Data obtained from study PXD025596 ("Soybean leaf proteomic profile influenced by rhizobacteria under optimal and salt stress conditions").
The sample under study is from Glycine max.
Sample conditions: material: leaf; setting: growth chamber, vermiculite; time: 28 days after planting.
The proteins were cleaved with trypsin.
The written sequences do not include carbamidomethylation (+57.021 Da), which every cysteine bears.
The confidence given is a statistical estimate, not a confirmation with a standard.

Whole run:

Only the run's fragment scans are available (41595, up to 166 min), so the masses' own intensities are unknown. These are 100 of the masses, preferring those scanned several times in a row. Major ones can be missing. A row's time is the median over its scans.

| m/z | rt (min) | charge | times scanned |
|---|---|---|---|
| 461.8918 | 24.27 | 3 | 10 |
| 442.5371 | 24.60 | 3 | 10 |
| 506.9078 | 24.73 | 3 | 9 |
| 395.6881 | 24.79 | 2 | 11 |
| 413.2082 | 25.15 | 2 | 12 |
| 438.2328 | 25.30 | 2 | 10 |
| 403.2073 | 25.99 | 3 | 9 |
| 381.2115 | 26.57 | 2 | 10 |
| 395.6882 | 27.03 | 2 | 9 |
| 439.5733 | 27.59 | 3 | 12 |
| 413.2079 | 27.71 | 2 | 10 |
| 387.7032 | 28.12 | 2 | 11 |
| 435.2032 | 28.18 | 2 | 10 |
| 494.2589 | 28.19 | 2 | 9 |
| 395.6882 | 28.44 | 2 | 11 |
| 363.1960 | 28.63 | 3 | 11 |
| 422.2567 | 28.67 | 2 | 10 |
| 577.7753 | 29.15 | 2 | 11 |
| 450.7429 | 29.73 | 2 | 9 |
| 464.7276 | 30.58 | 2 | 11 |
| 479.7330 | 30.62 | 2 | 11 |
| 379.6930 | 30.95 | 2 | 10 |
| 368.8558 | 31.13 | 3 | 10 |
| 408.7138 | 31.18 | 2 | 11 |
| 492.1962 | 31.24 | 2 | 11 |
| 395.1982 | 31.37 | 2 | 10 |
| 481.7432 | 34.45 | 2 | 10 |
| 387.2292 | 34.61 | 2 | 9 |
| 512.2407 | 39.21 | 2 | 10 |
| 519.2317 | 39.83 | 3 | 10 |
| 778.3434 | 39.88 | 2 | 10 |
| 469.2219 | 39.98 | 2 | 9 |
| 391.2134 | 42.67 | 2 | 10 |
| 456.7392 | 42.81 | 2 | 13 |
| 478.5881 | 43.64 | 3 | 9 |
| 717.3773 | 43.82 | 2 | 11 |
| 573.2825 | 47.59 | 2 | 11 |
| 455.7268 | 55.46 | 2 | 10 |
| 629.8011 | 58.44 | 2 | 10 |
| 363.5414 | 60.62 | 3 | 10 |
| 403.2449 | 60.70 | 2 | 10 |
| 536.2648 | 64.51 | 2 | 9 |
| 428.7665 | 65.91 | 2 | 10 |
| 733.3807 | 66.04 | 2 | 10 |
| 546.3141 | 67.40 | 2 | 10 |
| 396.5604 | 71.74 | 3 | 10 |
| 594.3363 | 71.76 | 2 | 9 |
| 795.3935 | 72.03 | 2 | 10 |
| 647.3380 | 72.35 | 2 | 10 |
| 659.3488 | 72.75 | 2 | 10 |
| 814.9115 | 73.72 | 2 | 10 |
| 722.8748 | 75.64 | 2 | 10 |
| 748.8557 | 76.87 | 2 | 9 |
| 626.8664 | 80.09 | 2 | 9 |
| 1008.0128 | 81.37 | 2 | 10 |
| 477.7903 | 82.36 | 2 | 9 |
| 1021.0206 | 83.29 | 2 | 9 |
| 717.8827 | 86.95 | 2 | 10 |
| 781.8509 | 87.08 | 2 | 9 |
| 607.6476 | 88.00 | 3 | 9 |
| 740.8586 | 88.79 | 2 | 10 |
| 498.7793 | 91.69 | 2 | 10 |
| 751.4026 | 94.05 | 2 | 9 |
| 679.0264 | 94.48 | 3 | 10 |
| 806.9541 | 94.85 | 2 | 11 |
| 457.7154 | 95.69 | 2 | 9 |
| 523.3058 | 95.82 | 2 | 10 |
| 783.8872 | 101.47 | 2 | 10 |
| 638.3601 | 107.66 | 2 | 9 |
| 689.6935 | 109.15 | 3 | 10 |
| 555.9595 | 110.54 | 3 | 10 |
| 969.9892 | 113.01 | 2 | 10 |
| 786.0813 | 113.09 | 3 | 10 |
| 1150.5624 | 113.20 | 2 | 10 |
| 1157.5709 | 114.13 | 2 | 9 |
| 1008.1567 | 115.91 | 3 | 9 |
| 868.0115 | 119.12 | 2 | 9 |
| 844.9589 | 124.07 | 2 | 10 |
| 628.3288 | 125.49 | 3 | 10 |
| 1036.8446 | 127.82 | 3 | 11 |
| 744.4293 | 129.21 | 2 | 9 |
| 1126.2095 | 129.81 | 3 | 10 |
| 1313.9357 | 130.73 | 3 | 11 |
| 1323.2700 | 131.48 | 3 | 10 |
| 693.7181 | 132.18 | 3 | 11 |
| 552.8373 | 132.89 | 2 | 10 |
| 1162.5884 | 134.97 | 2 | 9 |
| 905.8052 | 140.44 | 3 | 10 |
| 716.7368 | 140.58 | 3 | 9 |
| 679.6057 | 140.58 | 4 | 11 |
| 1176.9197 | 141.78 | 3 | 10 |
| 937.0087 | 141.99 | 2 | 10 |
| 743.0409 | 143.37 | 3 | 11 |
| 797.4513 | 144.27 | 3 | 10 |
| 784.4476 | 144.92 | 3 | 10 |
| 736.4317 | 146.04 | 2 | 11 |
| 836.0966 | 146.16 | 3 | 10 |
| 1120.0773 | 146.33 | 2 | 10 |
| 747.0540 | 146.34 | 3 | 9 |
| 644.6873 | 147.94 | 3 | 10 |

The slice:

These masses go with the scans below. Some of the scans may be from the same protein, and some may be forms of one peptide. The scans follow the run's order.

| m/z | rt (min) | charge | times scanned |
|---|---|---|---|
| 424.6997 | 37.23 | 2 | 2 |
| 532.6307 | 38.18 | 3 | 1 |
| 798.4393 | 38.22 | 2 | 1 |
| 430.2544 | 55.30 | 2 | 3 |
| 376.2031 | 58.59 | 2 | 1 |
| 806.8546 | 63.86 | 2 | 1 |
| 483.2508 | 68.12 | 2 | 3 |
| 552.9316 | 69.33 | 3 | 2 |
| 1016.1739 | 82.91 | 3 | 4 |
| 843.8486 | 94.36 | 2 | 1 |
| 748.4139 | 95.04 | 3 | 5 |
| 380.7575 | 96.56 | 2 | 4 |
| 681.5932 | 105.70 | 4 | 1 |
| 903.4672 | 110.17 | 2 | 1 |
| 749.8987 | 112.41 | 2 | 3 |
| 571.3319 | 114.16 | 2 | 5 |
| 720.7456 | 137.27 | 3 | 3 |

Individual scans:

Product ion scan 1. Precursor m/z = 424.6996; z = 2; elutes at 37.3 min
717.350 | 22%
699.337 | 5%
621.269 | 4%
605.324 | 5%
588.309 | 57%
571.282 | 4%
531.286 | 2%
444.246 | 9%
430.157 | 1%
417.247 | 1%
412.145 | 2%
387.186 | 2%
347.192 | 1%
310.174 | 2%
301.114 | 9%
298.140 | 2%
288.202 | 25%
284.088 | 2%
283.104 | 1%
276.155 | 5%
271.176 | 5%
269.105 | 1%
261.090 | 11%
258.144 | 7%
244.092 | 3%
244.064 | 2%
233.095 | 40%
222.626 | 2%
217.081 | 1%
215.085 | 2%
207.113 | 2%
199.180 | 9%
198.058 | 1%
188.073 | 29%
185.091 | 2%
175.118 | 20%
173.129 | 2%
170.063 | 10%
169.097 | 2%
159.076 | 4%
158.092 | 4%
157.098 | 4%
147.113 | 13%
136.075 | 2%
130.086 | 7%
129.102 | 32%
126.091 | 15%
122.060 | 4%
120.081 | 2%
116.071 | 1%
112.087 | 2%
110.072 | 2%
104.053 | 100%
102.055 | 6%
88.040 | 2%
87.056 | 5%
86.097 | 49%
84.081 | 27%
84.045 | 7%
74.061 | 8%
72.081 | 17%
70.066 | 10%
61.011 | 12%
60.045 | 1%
First choice: MEGNEIR (almost certain)
Protein: NADP-dependent oxidoreductase domain-containing protein (LOC100806500, C6TKQ3)
Assigned peaks:
* 175.118 = y1
* 288.202 = y2
* 417.247 = y3
* 531.286 = y4
* 588.309 = y5
* 717.350 = y6
* 261.090 = b2
* 158.092 = y1-NH3
* 271.176 = y2-NH3
* 571.282 = y5-NH3
* 699.337 = y6-H2O
* 233.095 = a2
* 244.092 = NE internal
* 283.104 = EGN-H2O internal
* 301.114 = EGN internal
* 430.157 = EGNE internal
* 84.045 = imm(E-H2O)
* 86.097 = imm(L/I)
* 87.056 = imm(N)
* 102.055 = imm(E)
* 104.053 = imm(M)
* 112.087 = imm(R-NH3)

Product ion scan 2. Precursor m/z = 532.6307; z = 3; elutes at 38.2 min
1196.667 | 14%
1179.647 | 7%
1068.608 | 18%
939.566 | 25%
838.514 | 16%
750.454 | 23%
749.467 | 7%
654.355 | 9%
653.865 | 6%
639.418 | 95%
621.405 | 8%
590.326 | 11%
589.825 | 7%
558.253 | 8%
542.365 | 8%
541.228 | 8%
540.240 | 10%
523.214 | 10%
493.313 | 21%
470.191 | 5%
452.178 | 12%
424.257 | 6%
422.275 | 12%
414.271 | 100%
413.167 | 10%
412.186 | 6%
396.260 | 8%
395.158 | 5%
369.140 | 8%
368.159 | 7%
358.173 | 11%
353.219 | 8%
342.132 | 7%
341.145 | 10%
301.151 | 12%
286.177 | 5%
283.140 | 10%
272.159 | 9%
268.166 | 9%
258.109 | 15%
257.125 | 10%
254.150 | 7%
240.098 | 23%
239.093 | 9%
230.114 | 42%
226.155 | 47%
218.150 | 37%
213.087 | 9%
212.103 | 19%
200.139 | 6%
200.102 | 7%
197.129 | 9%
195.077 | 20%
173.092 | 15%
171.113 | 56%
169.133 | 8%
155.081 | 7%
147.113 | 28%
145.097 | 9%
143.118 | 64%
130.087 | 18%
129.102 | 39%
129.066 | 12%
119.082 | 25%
First choice: VATQQETAQPKPVAK (almost certain)
Protein: NAD(P)-binding domain-containing protein (LOC100779056, I1LQ66)
Assigned peaks:
* 147.113 = y1
* 218.150 = y2
* 414.271 = y4
* 542.365 = y5
* 639.418 = y6
* 838.514 = y8
* 939.566 = y9
* 1068.608 = y10
* 1196.667 = y11
* 171.113 = b2
* 272.159 = b3
* 129.102 = y1-H2O
* 130.087 = y1-NH3
* 200.139 = y2-H2O
* 396.260 = y4-H2O
* 750.454 = y7-NH3
* 1179.647 = y11-NH3
* 589.825 = y11-H2O²⁺
* 590.326 = y11-NH3²⁺
* 653.865 = y12-H2O²⁺
* 654.355 = y12-NH3²⁺
* 254.150 = b3-H2O
* 143.118 = a2
* 145.097 = AT-CO internal
* 155.081 = AT-H2O internal
* 169.133 = PV-CO internal
* 173.092 = AT internal
* 197.129 = PV internal
* 200.102 = AQ internal
* 212.103 = TQ-H2O internal
* 226.155 = PK internal
* 230.114 = TQ internal
* 240.098 = QE-H2O internal
* 257.125 = QQ internal
* 258.109 = QE internal
* 268.166 = PVA internal
* 283.140 = ATQ-H2O internal
* 301.151 = ATQ internal
* 358.173 = TQQ internal
* 422.275 = PKPV internal
* 493.313 = PKPVA internal

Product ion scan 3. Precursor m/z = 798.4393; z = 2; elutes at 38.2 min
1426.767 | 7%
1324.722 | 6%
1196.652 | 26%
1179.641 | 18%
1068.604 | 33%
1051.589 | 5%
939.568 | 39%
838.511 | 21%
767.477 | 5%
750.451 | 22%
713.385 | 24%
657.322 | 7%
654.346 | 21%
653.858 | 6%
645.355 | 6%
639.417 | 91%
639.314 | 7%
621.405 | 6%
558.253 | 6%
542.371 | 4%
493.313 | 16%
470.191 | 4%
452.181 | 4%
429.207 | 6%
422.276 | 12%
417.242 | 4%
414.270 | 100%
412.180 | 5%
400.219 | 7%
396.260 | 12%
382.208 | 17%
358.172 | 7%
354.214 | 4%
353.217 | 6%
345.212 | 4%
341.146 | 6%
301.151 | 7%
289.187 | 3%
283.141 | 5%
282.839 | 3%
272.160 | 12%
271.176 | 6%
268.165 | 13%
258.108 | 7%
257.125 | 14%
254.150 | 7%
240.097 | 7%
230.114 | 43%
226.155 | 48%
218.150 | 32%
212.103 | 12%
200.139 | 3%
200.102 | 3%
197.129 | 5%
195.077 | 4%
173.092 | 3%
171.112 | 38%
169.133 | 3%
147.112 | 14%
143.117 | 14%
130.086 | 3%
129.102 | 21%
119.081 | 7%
The same neutral mass as scan 2, in a different charge state and at about the same time. Recurring here: that scan's y2, y4, y5, y6, y8, y9, y10 and y11.
First choice: VATQQETAQPKPVAK (almost certain)
Protein: NAD(P)-binding domain-containing protein (LOC100779056, I1LQ66)
Assigned peaks:
* 147.112 = y1
* 218.150 = y2
* 414.270 = y4
* 542.371 = y5
* 639.417 = y6
* 767.477 = y7
* 838.511 = y8
* 939.568 = y9
* 1068.604 = y10
* 1196.652 = y11
* 1324.722 = y12
* 713.385 = y13²⁺
* 171.112 = b2
* 272.160 = b3
* 400.219 = b4
* 657.322 = b6
* 129.102 = y1-H2O
* 130.086 = y1-NH3
* 200.139 = y2-H2O
* 396.260 = y4-H2O
* 750.451 = y7-NH3
* 1179.641 = y11-NH3
* 653.858 = y12-H2O²⁺
* 654.346 = y12-NH3²⁺
* 254.150 = b3-H2O
* 382.208 = b4-H2O
* 639.314 = b6-H2O
* 143.117 = a2
* 169.133 = PV-CO internal
* 173.092 = AT internal
* 197.129 = PV internal
* 200.102 = AQ internal
* 212.103 = TQ-H2O internal
* 226.155 = PK internal
* 230.114 = TQ internal
* 240.097 = QE-H2O internal
* 257.125 = QQ internal
* 258.108 = QE internal
* 268.165 = PVA internal
* 283.141 = ATQ-H2O internal
* 301.151 = ATQ internal
* 354.214 = QPK internal
* 358.172 = TQQ internal
* 422.276 = PKPV internal
* 429.207 = ATQQ internal
* 493.313 = PKPVA internal

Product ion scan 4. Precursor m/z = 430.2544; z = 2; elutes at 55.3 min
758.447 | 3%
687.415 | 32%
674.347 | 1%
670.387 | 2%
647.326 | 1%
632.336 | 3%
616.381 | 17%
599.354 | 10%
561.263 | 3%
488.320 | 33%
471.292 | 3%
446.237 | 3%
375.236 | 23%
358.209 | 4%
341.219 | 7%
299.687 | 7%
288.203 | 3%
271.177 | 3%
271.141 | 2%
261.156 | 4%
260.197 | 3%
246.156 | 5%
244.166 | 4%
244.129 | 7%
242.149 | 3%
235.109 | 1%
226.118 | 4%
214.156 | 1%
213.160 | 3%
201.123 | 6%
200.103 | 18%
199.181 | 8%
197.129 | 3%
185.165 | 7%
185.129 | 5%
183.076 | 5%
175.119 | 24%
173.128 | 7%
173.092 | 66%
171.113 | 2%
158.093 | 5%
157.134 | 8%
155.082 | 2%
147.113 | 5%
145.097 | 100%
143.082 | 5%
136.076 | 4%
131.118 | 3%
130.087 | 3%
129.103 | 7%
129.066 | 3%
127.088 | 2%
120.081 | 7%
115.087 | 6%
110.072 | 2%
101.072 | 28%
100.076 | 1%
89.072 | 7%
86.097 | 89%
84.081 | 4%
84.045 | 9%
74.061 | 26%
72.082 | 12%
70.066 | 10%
First choice: TAAQISLR (almost certain)
Protein: NADP-dependent oxidoreductase domain-containing protein (LOC100806500, C6TKQ3)
Assigned peaks:
* 175.119 = y1
* 288.203 = y2
* 375.236 = y3
* 488.320 = y4
* 616.381 = y5
* 687.415 = y6
* 758.447 = y7
* 173.092 = b2
* 244.129 = b3
* 158.093 = y1-NH3
* 271.177 = y2-NH3
* 358.209 = y3-NH3
* 471.292 = y4-NH3
* 599.354 = y5-NH3
* 299.687 = y5-H2O²⁺
* 670.387 = y6-NH3
* 155.082 = b2-H2O
* 226.118 = b3-H2O
* 74.061 = a1
* 145.097 = a2
* 115.087 = AA-CO internal
* 143.082 = AA internal
* 173.128 = IS-CO internal
* 200.103 = AQ internal
* 201.123 = IS internal
* 214.156 = QI-CO internal
* 242.149 = QI internal
* 271.141 = AAQ internal
* 84.045 = imm(Q-NH3)
* 86.097 = imm(L/I)
* 101.072 = imm(Q)

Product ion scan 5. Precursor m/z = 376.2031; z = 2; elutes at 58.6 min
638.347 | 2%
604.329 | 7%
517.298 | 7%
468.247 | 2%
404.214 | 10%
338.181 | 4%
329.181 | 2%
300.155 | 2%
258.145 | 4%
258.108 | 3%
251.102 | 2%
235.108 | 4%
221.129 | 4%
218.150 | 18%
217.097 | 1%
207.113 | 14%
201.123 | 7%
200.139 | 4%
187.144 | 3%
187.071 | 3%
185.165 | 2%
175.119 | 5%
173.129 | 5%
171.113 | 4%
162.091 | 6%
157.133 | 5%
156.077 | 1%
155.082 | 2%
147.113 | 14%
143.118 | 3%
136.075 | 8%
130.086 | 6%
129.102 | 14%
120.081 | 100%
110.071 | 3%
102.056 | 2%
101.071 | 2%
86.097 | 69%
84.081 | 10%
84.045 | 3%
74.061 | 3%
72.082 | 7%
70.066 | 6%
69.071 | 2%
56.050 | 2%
First choice: FSLGEAK (almost certain)
Protein: DUF1995 domain-containing protein (LOC100803725, I1KVM9)
Assigned peaks:
* 147.113 = y1
* 218.150 = y2
* 404.214 = y4
* 517.298 = y5
* 604.329 = y6
* 235.108 = b2
* 129.102 = y1-H2O
* 130.086 = y1-NH3
* 200.139 = y2-H2O
* 201.123 = y2-NH3
* 329.181 = y3-H2O
* 217.097 = b2-H2O
* 207.113 = a2
* 143.118 = LG-CO internal
* 171.113 = LG internal
* 187.071 = GE internal
* 258.108 = GEA internal
* 258.145 = SLG internal
* 300.155 = LGE internal
* 84.045 = imm(E-H2O)
* 84.081 = imm(K-NH3)
* 86.097 = imm(L/I)
* 102.056 = imm(E)
* 120.081 = imm(F)

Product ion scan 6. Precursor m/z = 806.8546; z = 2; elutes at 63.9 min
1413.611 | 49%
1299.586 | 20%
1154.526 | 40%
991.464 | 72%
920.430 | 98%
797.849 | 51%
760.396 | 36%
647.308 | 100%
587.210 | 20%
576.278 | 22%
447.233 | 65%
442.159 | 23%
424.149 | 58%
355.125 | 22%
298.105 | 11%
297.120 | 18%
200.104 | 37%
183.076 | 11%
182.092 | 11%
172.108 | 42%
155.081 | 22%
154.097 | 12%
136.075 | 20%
First choice: QADGSYACIAESANR (almost certain)
Protein: DUF1995 domain-containing protein (LOC100803725, I1KVM9)
Assigned peaks:
* 447.233 = y4
* 576.278 = y5
* 647.308 = y6
* 760.396 = y7
* 920.430 = y8
* 991.464 = y9
* 1154.526 = y10
* 1413.611 = y13
* 200.104 = b2
* 182.092 = b2-H2O
* 183.076 = b2-NH3
* 297.120 = b3-H2O
* 298.105 = b3-NH3
* 355.125 = b4-NH3
* 442.159 = b5-NH3
* 172.108 = a2
* 797.849 = precursor-H2O²⁺
* 136.075 = imm(Y)

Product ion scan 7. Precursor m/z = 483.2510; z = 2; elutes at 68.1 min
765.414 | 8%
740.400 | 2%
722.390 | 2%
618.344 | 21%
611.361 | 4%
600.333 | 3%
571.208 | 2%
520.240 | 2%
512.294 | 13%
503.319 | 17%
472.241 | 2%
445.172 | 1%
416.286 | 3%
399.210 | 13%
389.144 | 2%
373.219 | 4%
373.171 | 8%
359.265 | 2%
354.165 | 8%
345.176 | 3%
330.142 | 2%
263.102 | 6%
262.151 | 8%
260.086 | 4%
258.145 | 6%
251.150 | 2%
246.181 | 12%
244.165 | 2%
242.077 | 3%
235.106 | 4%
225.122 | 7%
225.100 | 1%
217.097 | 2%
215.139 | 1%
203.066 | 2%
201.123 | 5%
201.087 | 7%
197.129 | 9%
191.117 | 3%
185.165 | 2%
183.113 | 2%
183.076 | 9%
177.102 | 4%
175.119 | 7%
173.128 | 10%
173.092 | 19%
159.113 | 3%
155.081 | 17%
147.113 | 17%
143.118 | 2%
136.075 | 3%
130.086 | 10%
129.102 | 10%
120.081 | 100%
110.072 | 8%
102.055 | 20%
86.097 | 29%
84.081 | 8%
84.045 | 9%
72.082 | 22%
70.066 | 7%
First choice: EAFDSGLVK (almost certain)
Protein: NADP-dependent oxidoreductase domain-containing protein (LOC100806500, C6TKQ3)
Assigned peaks:
* 147.113 = y1
* 246.181 = y2
* 359.265 = y3
* 416.286 = y4
* 503.319 = y5
* 618.344 = y6
* 765.414 = y7
* 201.087 = b2
* 129.102 = y1-H2O
* 130.086 = y1-NH3
* 600.333 = y6-H2O
* 183.076 = b2-H2O
* 330.142 = b3-H2O
* 445.172 = b4-H2O
* 102.055 = a1
* 173.092 = a2
* 203.066 = DS internal
* 235.106 = FD-CO internal
* 242.077 = DSG-H2O internal
* 258.145 = SGL internal
* 260.086 = DSG internal
* 263.102 = FD internal
* 373.171 = DSGL internal
* 72.082 = imm(V)
* 84.045 = imm(E-H2O)
* 84.081 = imm(K-NH3)
* 86.097 = imm(L/I)
* 120.081 = imm(F)

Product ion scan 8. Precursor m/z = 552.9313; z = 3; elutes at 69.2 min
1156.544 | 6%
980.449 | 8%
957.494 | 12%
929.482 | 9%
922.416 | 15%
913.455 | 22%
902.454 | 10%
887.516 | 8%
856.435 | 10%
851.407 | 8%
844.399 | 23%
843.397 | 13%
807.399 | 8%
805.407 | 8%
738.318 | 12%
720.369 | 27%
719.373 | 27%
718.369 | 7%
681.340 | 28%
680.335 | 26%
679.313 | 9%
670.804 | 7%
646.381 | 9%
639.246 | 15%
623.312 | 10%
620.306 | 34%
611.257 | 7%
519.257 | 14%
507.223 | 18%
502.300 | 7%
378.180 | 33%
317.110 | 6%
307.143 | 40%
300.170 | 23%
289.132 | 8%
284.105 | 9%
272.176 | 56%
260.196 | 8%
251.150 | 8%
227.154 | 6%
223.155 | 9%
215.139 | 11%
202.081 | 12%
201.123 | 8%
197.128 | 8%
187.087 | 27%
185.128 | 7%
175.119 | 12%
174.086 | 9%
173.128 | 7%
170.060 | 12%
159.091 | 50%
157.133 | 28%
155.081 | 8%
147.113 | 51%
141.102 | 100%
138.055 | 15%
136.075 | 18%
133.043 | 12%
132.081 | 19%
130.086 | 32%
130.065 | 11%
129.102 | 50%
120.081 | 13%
First choice: LWNSDQGHVLEACK (almost certain)
Protein: NADP-dependent oxidoreductase domain-containing protein (LOC100806500, C6TKQ3)
Assigned peaks:
* 147.113 = y1
* 307.143 = y2
* 378.180 = y3
* 507.223 = y4
* 620.306 = y5
* 719.373 = y6
* 856.435 = y7
* 913.455 = y8
* 1156.544 = y10
* 679.313 = y12²⁺
* 300.170 = b2
* 129.102 = y1-H2O
* 130.086 = y1-NH3
* 289.132 = y2-H2O
* 670.804 = y12-NH3²⁺
* 272.176 = a2
* 317.110 = NSD internal
* 133.043 = imm(C(cam))
* 159.091 = imm(W)

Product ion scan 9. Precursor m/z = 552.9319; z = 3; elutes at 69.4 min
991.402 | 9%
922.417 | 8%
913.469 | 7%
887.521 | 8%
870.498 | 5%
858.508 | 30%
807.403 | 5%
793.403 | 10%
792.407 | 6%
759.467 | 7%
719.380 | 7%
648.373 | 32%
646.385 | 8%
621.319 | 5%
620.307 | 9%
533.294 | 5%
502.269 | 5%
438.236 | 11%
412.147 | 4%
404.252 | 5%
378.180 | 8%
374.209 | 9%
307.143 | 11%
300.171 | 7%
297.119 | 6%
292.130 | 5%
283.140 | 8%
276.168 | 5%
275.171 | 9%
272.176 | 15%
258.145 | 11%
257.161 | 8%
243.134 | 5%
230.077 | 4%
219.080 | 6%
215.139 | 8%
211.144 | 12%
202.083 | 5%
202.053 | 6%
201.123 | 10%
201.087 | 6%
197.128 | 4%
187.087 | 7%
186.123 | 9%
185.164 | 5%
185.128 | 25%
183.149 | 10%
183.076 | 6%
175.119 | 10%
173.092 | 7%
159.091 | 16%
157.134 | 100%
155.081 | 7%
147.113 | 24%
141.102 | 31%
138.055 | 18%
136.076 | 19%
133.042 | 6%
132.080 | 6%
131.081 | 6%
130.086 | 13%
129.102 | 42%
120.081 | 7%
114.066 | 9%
The same precursor as scan 8 and at about the same time. Recurring here: that scan's b2, y1, y2, y3, y5 and y6.
First choice: LWNSDQGHVLEACK (almost certain)
Protein: NADP-dependent oxidoreductase domain-containing protein (LOC100806500, C6TKQ3)
Assigned peaks:
* 147.113 = y1
* 307.143 = y2
* 378.180 = y3
* 620.307 = y5
* 719.380 = y6
* 300.171 = b2
* 129.102 = y1-H2O
* 130.086 = y1-NH3
* 272.176 = a2
* 133.042 = imm(C(cam))
* 159.091 = imm(W)

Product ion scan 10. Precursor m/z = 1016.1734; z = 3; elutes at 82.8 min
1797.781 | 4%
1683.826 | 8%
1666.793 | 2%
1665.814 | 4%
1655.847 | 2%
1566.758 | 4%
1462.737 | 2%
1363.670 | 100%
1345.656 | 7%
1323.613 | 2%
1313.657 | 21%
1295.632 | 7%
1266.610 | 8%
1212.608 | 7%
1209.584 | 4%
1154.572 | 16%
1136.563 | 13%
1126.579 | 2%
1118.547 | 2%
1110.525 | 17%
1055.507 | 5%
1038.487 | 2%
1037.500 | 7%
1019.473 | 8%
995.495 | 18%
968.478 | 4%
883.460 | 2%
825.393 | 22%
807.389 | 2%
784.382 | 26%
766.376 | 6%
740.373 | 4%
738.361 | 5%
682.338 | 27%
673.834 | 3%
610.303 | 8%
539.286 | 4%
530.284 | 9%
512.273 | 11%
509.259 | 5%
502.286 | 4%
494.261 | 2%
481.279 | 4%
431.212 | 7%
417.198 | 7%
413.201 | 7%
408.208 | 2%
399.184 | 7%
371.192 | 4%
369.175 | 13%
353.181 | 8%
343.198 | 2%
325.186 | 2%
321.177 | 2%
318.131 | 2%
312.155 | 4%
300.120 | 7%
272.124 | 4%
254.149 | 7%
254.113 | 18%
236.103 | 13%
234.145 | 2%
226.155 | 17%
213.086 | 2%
First choice: ISETVPKPSASDTPSSVPGVDGISQTTSSSK (almost certain)
Protein: NAD(P)-binding domain-containing protein (LOC100779056, I1LQ66)
Assigned peaks:
* 234.145 = y2
* 321.177 = y3
* 408.208 = y4
* 509.259 = y5
* 610.303 = y6
* 738.361 = y7
* 825.393 = y8
* 413.201 = y8²⁺
* 995.495 = y10
* 1110.525 = y11
* 1209.584 = y12
* 1266.610 = y13
* 1363.670 = y14
* 682.338 = y14²⁺
* 1462.737 = y15
* 431.212 = b4
* 530.284 = b5
* 1212.608 = b12
* 1313.657 = b13
* 1683.826 = b17
* 807.389 = y8-H2O
* 1345.656 = y14-H2O
* 766.376 = y16-H2O²⁺
* 312.155 = b3-H2O
* 512.273 = b5-H2O
* 740.373 = b15-H2O²⁺
* 1566.758 = b16-H2O
* 784.382 = b16-NH3²⁺
* 1665.814 = b17-H2O
* 502.286 = a5
* 1655.847 = a17
* 226.155 = PK internal
* 254.113 = PSS-H2O internal
* 254.149 = VPG internal
* 272.124 = PSS internal
* 300.120 = SET-H2O internal
* 318.131 = SET internal
* 369.175 = PGVD internal
* 371.192 = PSSV internal
* 417.198 = SETV internal
* 481.279 = PKPSA internal

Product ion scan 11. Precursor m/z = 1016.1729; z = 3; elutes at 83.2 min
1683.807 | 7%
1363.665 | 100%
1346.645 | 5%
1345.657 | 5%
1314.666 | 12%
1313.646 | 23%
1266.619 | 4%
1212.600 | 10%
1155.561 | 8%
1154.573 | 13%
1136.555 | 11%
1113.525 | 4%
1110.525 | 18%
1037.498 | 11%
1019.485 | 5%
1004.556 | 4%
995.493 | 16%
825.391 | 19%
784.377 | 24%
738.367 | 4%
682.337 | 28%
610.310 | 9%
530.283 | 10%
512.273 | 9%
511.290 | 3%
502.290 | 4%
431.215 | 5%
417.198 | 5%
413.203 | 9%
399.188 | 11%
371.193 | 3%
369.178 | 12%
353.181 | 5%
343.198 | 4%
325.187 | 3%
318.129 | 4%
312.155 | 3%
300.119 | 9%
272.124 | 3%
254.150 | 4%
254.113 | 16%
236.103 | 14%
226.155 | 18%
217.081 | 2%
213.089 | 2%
The same precursor as scan 10 and at about the same time. Recurring here: that scan's y7, y8, y8²⁺, y10, y11, y13, y14 and y14²⁺.
First choice: ISETVPKPSASDTPSSVPGVDGISQTTSSSK (highly likely)
Protein: NAD(P)-binding domain-containing protein (LOC100779056, I1LQ66)
Assigned peaks:
* 610.310 = y6
* 738.367 = y7
* 825.391 = y8
* 413.203 = y8²⁺
* 995.493 = y10
* 1110.525 = y11
* 1266.619 = y13
* 1363.665 = y14
* 682.337 = y14²⁺
* 431.215 = b4
* 530.283 = b5
* 1212.600 = b12
* 1313.646 = b13
* 1345.657 = y14-H2O
* 1346.645 = y14-NH3
* 312.155 = b3-H2O
* 512.273 = b5-H2O
* 784.377 = b16-NH3²⁺
* 502.290 = a5
* 217.081 = SE internal
* 226.155 = PK internal
* 254.113 = PSS-H2O internal
* 254.150 = VPG internal
* 272.124 = PSS internal
* 300.119 = SET-H2O internal
* 318.129 = SET internal
* 369.178 = PGVD internal
* 371.193 = PSSV internal
* 417.198 = SETV internal

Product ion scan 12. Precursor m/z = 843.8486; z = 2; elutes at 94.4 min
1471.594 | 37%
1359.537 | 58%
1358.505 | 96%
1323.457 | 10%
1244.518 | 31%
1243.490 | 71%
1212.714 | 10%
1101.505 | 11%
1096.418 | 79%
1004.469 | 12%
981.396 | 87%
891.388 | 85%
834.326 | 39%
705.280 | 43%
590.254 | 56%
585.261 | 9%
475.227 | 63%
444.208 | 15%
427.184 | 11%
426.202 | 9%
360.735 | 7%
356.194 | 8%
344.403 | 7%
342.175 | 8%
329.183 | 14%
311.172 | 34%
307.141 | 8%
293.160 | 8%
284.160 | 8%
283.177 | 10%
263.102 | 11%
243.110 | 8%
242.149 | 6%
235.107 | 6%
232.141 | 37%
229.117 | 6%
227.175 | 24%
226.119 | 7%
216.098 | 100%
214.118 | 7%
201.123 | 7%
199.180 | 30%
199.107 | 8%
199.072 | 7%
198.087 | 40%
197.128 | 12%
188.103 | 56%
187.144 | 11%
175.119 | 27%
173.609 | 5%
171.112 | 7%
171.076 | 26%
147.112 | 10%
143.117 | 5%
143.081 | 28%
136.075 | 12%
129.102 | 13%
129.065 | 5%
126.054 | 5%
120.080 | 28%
First choice: NTLDFDFEDDNEGR (almost certain)
Protein: DUF1995 domain-containing protein (LOC100803725, I1KVM9)
Assigned peaks:
* 175.119 = y1
* 232.141 = y2
* 475.227 = y4
* 590.254 = y5
* 705.280 = y6
* 834.326 = y7
* 981.396 = y8
* 1096.418 = y9
* 1243.490 = y10
* 1358.505 = y11
* 1471.594 = y12
* 216.098 = b2
* 329.183 = b3
* 444.208 = b4
* 198.087 = b2-H2O
* 199.072 = b2-NH3
* 311.172 = b3-H2O
* 426.202 = b4-H2O
* 427.184 = b4-NH3
* 188.103 = a2
* 201.123 = LD-CO internal
* 229.117 = LD internal
* 235.107 = DF-CO internal
* 263.102 = DF internal
* 120.080 = imm(F)

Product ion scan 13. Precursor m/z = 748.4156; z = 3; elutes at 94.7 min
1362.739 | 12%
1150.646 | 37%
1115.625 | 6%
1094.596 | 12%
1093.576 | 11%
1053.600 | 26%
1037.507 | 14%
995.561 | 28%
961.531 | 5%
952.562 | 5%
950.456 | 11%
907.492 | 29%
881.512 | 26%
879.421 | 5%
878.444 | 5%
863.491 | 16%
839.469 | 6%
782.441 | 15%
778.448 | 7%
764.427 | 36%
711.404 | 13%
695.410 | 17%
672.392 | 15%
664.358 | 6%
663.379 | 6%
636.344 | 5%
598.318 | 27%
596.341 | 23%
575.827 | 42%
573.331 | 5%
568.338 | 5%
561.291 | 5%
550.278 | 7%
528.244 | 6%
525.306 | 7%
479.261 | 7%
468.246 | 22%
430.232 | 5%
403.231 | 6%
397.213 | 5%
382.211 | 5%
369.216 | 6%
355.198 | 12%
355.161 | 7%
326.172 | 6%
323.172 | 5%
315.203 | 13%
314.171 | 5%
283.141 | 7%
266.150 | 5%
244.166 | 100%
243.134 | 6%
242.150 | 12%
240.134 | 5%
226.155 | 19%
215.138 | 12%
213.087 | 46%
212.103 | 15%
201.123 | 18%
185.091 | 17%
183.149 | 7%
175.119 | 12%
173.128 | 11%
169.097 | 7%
First choice: KPDIAAVSVPDPPANVVTVEPK (almost certain)
Protein: NAD(P)-binding domain-containing protein (LOC100779056, I1LQ66)
Assigned peaks:
* 244.166 = y2
* 573.331 = y5
* 672.392 = y6
* 1053.600 = y10
* 1150.646 = y11
* 575.827 = y11²⁺
* 1362.739 = y13
* 226.155 = b2
* 525.306 = b5
* 596.341 = b6
* 695.410 = b7
* 782.441 = b8
* 881.512 = b9
* 355.198 = y3-H2O
* 323.172 = b3-H2O
* 764.427 = b8-H2O
* 863.491 = b9-H2O
* 961.531 = b10-NH3
* 169.097 = PA internal
* 173.128 = VT-CO internal
* 185.091 = PD-CO internal
* 201.123 = VT internal
* 213.087 = PD internal
* 242.150 = AAV internal
* 266.150 = PPA internal
* 283.141 = PAN internal
* 326.172 = PDI internal
* 382.211 = PANV internal
* 468.246 = PDIAA internal
* 479.261 = PPANV internal

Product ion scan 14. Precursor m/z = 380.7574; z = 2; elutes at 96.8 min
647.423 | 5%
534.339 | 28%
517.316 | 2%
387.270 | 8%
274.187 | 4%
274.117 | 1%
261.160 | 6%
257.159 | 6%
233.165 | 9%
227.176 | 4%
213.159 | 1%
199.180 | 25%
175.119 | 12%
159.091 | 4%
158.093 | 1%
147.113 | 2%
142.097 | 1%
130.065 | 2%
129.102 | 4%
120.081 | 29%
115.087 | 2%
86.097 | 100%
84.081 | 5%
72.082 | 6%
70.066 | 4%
First choice: no confident match

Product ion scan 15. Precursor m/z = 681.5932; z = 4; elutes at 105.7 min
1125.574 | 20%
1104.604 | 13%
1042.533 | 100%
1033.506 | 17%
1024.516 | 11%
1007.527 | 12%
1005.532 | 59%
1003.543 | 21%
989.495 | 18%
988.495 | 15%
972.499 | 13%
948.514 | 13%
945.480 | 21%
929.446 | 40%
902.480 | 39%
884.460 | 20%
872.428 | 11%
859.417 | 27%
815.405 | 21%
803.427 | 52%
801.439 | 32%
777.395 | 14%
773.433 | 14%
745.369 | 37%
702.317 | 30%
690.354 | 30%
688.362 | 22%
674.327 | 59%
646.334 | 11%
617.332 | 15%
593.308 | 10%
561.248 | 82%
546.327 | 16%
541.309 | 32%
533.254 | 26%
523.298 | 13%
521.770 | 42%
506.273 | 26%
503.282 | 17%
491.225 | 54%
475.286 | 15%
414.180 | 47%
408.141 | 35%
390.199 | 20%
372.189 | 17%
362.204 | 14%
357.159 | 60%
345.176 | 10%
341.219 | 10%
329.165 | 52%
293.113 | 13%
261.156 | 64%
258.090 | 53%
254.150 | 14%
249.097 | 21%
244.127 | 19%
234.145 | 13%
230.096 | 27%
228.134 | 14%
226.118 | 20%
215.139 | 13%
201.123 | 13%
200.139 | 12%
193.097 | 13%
First choice: SRPLSPYTMYEDLKPPASPSPSFR (highly likely)
Protein: NAD(P)-binding domain-containing protein (LOC100779056, I1LQ66)
Assigned peaks:
* 506.273 = y4
* 593.308 = y5
* 690.354 = y6
* 777.395 = y7
* 945.480 = y9
* 1042.533 = y10
* 521.770 = y10²⁺
* 541.309 = b5
* 801.439 = b7
* 902.480 = b8
* 1033.506 = b9
* 1024.516 = y10-H2O
* 523.298 = b5-H2O
* 884.460 = b8-H2O
* 929.446 = b16-H2O²⁺
* 773.433 = a7
* 408.141 = YED internal

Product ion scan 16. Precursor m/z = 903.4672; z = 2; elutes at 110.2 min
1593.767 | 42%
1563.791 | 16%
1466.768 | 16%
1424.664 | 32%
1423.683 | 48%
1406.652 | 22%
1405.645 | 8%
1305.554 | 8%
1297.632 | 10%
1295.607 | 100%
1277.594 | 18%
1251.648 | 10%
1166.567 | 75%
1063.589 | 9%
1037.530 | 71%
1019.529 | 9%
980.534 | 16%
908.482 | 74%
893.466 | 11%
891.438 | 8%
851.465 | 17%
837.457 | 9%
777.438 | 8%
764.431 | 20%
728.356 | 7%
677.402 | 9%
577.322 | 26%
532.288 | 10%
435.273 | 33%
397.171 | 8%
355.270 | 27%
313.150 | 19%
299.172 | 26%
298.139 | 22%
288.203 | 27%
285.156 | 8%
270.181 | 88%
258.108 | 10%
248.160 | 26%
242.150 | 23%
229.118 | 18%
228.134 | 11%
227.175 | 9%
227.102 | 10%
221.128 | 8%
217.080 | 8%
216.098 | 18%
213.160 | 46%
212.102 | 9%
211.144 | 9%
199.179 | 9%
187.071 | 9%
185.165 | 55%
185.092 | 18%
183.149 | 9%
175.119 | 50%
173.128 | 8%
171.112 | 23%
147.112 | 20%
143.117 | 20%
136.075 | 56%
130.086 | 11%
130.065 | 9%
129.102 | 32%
First choice: VLGLQEEEGSSLEFLR (almost certain)
Protein: DUF1995 domain-containing protein (LOC100803725, I1KVM9)
Assigned peaks:
* 175.119 = y1
* 288.203 = y2
* 435.273 = y3
* 677.402 = y5
* 764.431 = y6
* 851.465 = y7
* 908.482 = y8
* 1037.530 = y9
* 1166.567 = y10
* 1295.607 = y11
* 1423.683 = y12
* 1593.767 = y14
* 213.160 = b2
* 270.181 = b3
* 1019.529 = y9-H2O
* 1277.594 = y11-H2O
* 1405.645 = y12-H2O
* 1406.652 = y12-NH3
* 185.165 = a2
* 143.117 = LG-CO internal
* 171.112 = LG internal
* 187.071 = EG internal
* 242.150 = LQ internal
* 258.108 = QE internal
* 299.172 = GLQ internal

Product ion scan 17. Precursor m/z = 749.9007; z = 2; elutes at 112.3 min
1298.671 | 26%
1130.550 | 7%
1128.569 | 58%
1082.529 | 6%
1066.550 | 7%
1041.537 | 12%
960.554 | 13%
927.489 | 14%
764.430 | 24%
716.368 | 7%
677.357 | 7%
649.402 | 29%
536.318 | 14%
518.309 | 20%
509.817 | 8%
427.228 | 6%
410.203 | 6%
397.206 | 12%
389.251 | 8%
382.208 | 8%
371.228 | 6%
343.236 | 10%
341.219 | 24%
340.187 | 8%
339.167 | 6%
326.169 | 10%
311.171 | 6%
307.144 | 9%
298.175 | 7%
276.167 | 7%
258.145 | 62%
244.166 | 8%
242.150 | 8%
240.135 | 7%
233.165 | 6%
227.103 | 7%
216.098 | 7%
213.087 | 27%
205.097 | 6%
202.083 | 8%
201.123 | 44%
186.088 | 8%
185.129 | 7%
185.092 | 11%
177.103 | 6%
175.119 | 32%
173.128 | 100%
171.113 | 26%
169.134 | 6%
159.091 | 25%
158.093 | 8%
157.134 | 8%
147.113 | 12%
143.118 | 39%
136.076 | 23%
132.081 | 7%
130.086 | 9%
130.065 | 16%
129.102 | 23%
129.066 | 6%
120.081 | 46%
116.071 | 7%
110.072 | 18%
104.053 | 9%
First choice: SIGISNYDIFLTR (almost certain)
Protein: NADP-dependent oxidoreductase domain-containing protein (LOC100806500, C6TKQ3)
Assigned peaks:
* 175.119 = y1
* 276.167 = y2
* 389.251 = y3
* 536.318 = y4
* 649.402 = y5
* 764.430 = y6
* 927.489 = y7
* 1041.537 = y8
* 1128.569 = y9
* 1298.671 = y11
* 201.123 = b2
* 258.145 = b3
* 371.228 = b4
* 158.093 = y1-NH3
* 518.309 = y4-H2O
* 240.135 = b3-H2O
* 173.128 = a2
* 343.236 = a4
* 143.118 = IG-CO internal
* 171.113 = IG internal
* 202.083 = SN internal
* 120.081 = imm(F)
* 136.076 = imm(Y)

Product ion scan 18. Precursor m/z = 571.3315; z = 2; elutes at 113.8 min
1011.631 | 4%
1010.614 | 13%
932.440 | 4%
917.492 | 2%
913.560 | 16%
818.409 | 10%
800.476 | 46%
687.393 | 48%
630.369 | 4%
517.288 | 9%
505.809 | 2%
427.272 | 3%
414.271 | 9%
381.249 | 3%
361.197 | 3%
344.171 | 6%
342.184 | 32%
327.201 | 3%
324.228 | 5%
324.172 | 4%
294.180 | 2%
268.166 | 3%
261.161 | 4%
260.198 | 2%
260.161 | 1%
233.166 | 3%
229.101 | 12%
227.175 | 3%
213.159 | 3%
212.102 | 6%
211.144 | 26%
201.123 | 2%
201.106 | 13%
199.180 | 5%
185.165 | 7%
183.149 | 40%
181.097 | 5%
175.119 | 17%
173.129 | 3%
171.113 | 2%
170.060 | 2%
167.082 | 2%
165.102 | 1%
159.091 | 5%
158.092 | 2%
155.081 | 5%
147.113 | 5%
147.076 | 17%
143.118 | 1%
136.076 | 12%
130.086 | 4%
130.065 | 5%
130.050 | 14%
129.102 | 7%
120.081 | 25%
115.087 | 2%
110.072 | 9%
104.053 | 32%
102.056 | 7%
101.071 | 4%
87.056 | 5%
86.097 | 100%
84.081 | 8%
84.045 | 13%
First choice: MPIIGLGVWR (almost certain)
Protein: NADP-dependent oxidoreductase domain-containing protein (LOC100806500, C6TKQ3)
Assigned peaks:
* 175.119 = y1
* 361.197 = y2
* 517.288 = y4
* 630.369 = y5
* 687.393 = y6
* 800.476 = y7
* 913.560 = y8
* 1010.614 = y9
* 505.809 = y9²⁺
* 229.101 = b2
* 342.184 = b3
* 158.092 = y1-NH3
* 344.171 = y2-NH3
* 324.172 = b3-H2O
* 201.106 = a2
* 143.118 = IG-CO internal
* 171.113 = IG internal
* 183.149 = PI-CO internal
* 199.180 = II-CO internal
* 211.144 = PI internal
* 227.175 = II internal
* 324.228 = PII internal
* 327.201 = GLGV internal
* 381.249 = PIIG internal
* 86.097 = imm(L/I)
* 104.053 = imm(M)
* 159.091 = imm(W)

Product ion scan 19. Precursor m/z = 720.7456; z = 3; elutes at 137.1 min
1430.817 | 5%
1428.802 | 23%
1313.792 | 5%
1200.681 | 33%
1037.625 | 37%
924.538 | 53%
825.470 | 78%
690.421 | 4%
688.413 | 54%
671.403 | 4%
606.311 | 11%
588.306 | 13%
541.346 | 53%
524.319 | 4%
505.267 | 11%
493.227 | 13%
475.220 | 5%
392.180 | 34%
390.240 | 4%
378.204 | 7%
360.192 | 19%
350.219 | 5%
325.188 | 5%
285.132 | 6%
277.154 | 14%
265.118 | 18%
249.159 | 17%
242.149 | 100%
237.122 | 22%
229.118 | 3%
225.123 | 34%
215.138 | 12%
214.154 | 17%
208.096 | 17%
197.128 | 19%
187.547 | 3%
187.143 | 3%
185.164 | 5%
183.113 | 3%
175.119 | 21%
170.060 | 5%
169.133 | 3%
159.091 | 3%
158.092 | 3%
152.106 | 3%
First choice: LQLTYLDLYLVHFPVAVR (almost certain)
Protein: NADP-dependent oxidoreductase domain-containing protein (LOC100806500, C6TKQ3)
Assigned peaks:
* 175.119 = y1
* 541.346 = y5
* 688.413 = y6
* 825.470 = y7
* 924.538 = y8
* 1037.625 = y9
* 1200.681 = y10
* 1428.802 = y12
* 242.149 = b2
* 158.092 = y1-NH3
* 524.319 = y5-NH3
* 225.123 = b2-NH3
* 214.154 = a2
* 169.133 = PV-CO internal
* 187.143 = LT-CO internal
* 197.128 = PV internal
* 215.138 = LT internal
* 229.118 = LD internal
* 237.122 = TY-CO internal
* 249.159 = YL-CO internal
* 265.118 = TY internal
* 277.154 = YL internal
* 285.132 = HF internal
* 350.219 = LVH internal
* 360.192 = LTY-H2O internal
* 378.204 = LTY internal
* 390.240 = LYL internal
* 392.180 = YLD internal
* 493.227 = TYLD internal
* 505.267 = YLDL internal

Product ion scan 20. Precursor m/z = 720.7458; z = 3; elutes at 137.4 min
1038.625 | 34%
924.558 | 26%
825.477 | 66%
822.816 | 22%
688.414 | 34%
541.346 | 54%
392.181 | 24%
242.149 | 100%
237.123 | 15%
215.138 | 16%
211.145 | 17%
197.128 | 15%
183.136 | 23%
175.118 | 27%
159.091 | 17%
Same precursor as scan 19 and at about the same time. Shared peaks include that scan's b2, y1, y5, y6, y7 and y8.
First choice: LQLTYLDLYLVHFPVAVR (highly likely)
Protein: NADP-dependent oxidoreductase domain-containing protein (LOC100806500, C6TKQ3)
Assigned peaks:
* 175.118 = y1
* 541.346 = y5
* 688.414 = y6
* 825.477 = y7
* 924.558 = y8
* 242.149 = b2
* 197.128 = PV internal
* 215.138 = LT internal
* 392.181 = YLD internal

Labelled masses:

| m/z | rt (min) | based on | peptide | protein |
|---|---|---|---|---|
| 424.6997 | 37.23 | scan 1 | MEGNEIR | NADP-dependent oxidoreductase domain-containing protein (C6TKQ3) |
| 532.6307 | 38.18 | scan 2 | VATQQETAQPKPVAK | NAD(P)-binding domain-containing protein (I1LQ66) |
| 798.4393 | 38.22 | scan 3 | VATQQETAQPKPVAK | NAD(P)-binding domain-containing protein (I1LQ66) |
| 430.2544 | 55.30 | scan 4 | TAAQISLR | NADP-dependent oxidoreductase domain-containing protein (C6TKQ3) |
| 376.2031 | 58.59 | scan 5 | FSLGEAK | DUF1995 domain-containing protein (I1KVM9) |
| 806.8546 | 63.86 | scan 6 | QADGSYACIAESANR | DUF1995 domain-containing protein (I1KVM9) |
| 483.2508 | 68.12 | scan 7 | EAFDSGLVK | NADP-dependent oxidoreductase domain-containing protein (C6TKQ3) |
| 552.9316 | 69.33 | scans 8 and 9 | LWNSDQGHVLEACK | NADP-dependent oxidoreductase domain-containing protein (C6TKQ3) |
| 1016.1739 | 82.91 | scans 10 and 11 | ISETVPKPSASDTPSSVPGVDGISQTTSSSK | NAD(P)-binding domain-containing protein (I1LQ66) |
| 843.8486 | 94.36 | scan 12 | NTLDFDFEDDNEGR | DUF1995 domain-containing protein (I1KVM9) |
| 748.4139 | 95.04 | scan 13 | KPDIAAVSVPDPPANVVTVEPK | NAD(P)-binding domain-containing protein (I1LQ66) |
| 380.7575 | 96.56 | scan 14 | no label | - |
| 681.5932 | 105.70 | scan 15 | SRPLSPYTMYEDLKPPASPSPSFR | NAD(P)-binding domain-containing protein (I1LQ66) |
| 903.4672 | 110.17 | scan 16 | VLGLQEEEGSSLEFLR | DUF1995 domain-containing protein (I1KVM9) |
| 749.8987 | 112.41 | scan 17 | SIGISNYDIFLTR | NADP-dependent oxidoreductase domain-containing protein (C6TKQ3) |
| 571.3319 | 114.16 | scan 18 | MPIIGLGVWR | NADP-dependent oxidoreductase domain-containing protein (C6TKQ3) |
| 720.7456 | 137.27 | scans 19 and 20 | LQLTYLDLYLVHFPVAVR | NADP-dependent oxidoreductase domain-containing protein (C6TKQ3) |

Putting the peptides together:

- Scans 1, 4, 7, 8, 9, 17, 18, 19 and 20: 7 peptides of NADP-dependent oxidoreductase domain-containing protein (LOC100806500, C6TKQ3). These scans cover residues 11-27, 59-67, 77-90, 96-113, 156-168 and 242-249 of its 309 residues.
- Scans 2, 3, 10, 11, 13 and 15: 4 peptides of NAD(P)-binding domain-containing protein (LOC100779056, I1LQ66). These scans cover residues 339-375, 406-436 and 503-526 of its 528 residues.
- Scans 5, 6, 12 and 16: 4 peptides of DUF1995 domain-containing protein (LOC100803725, I1KVM9). These scans cover residues 193-206, 316-337 and 343-358 of its 381 residues.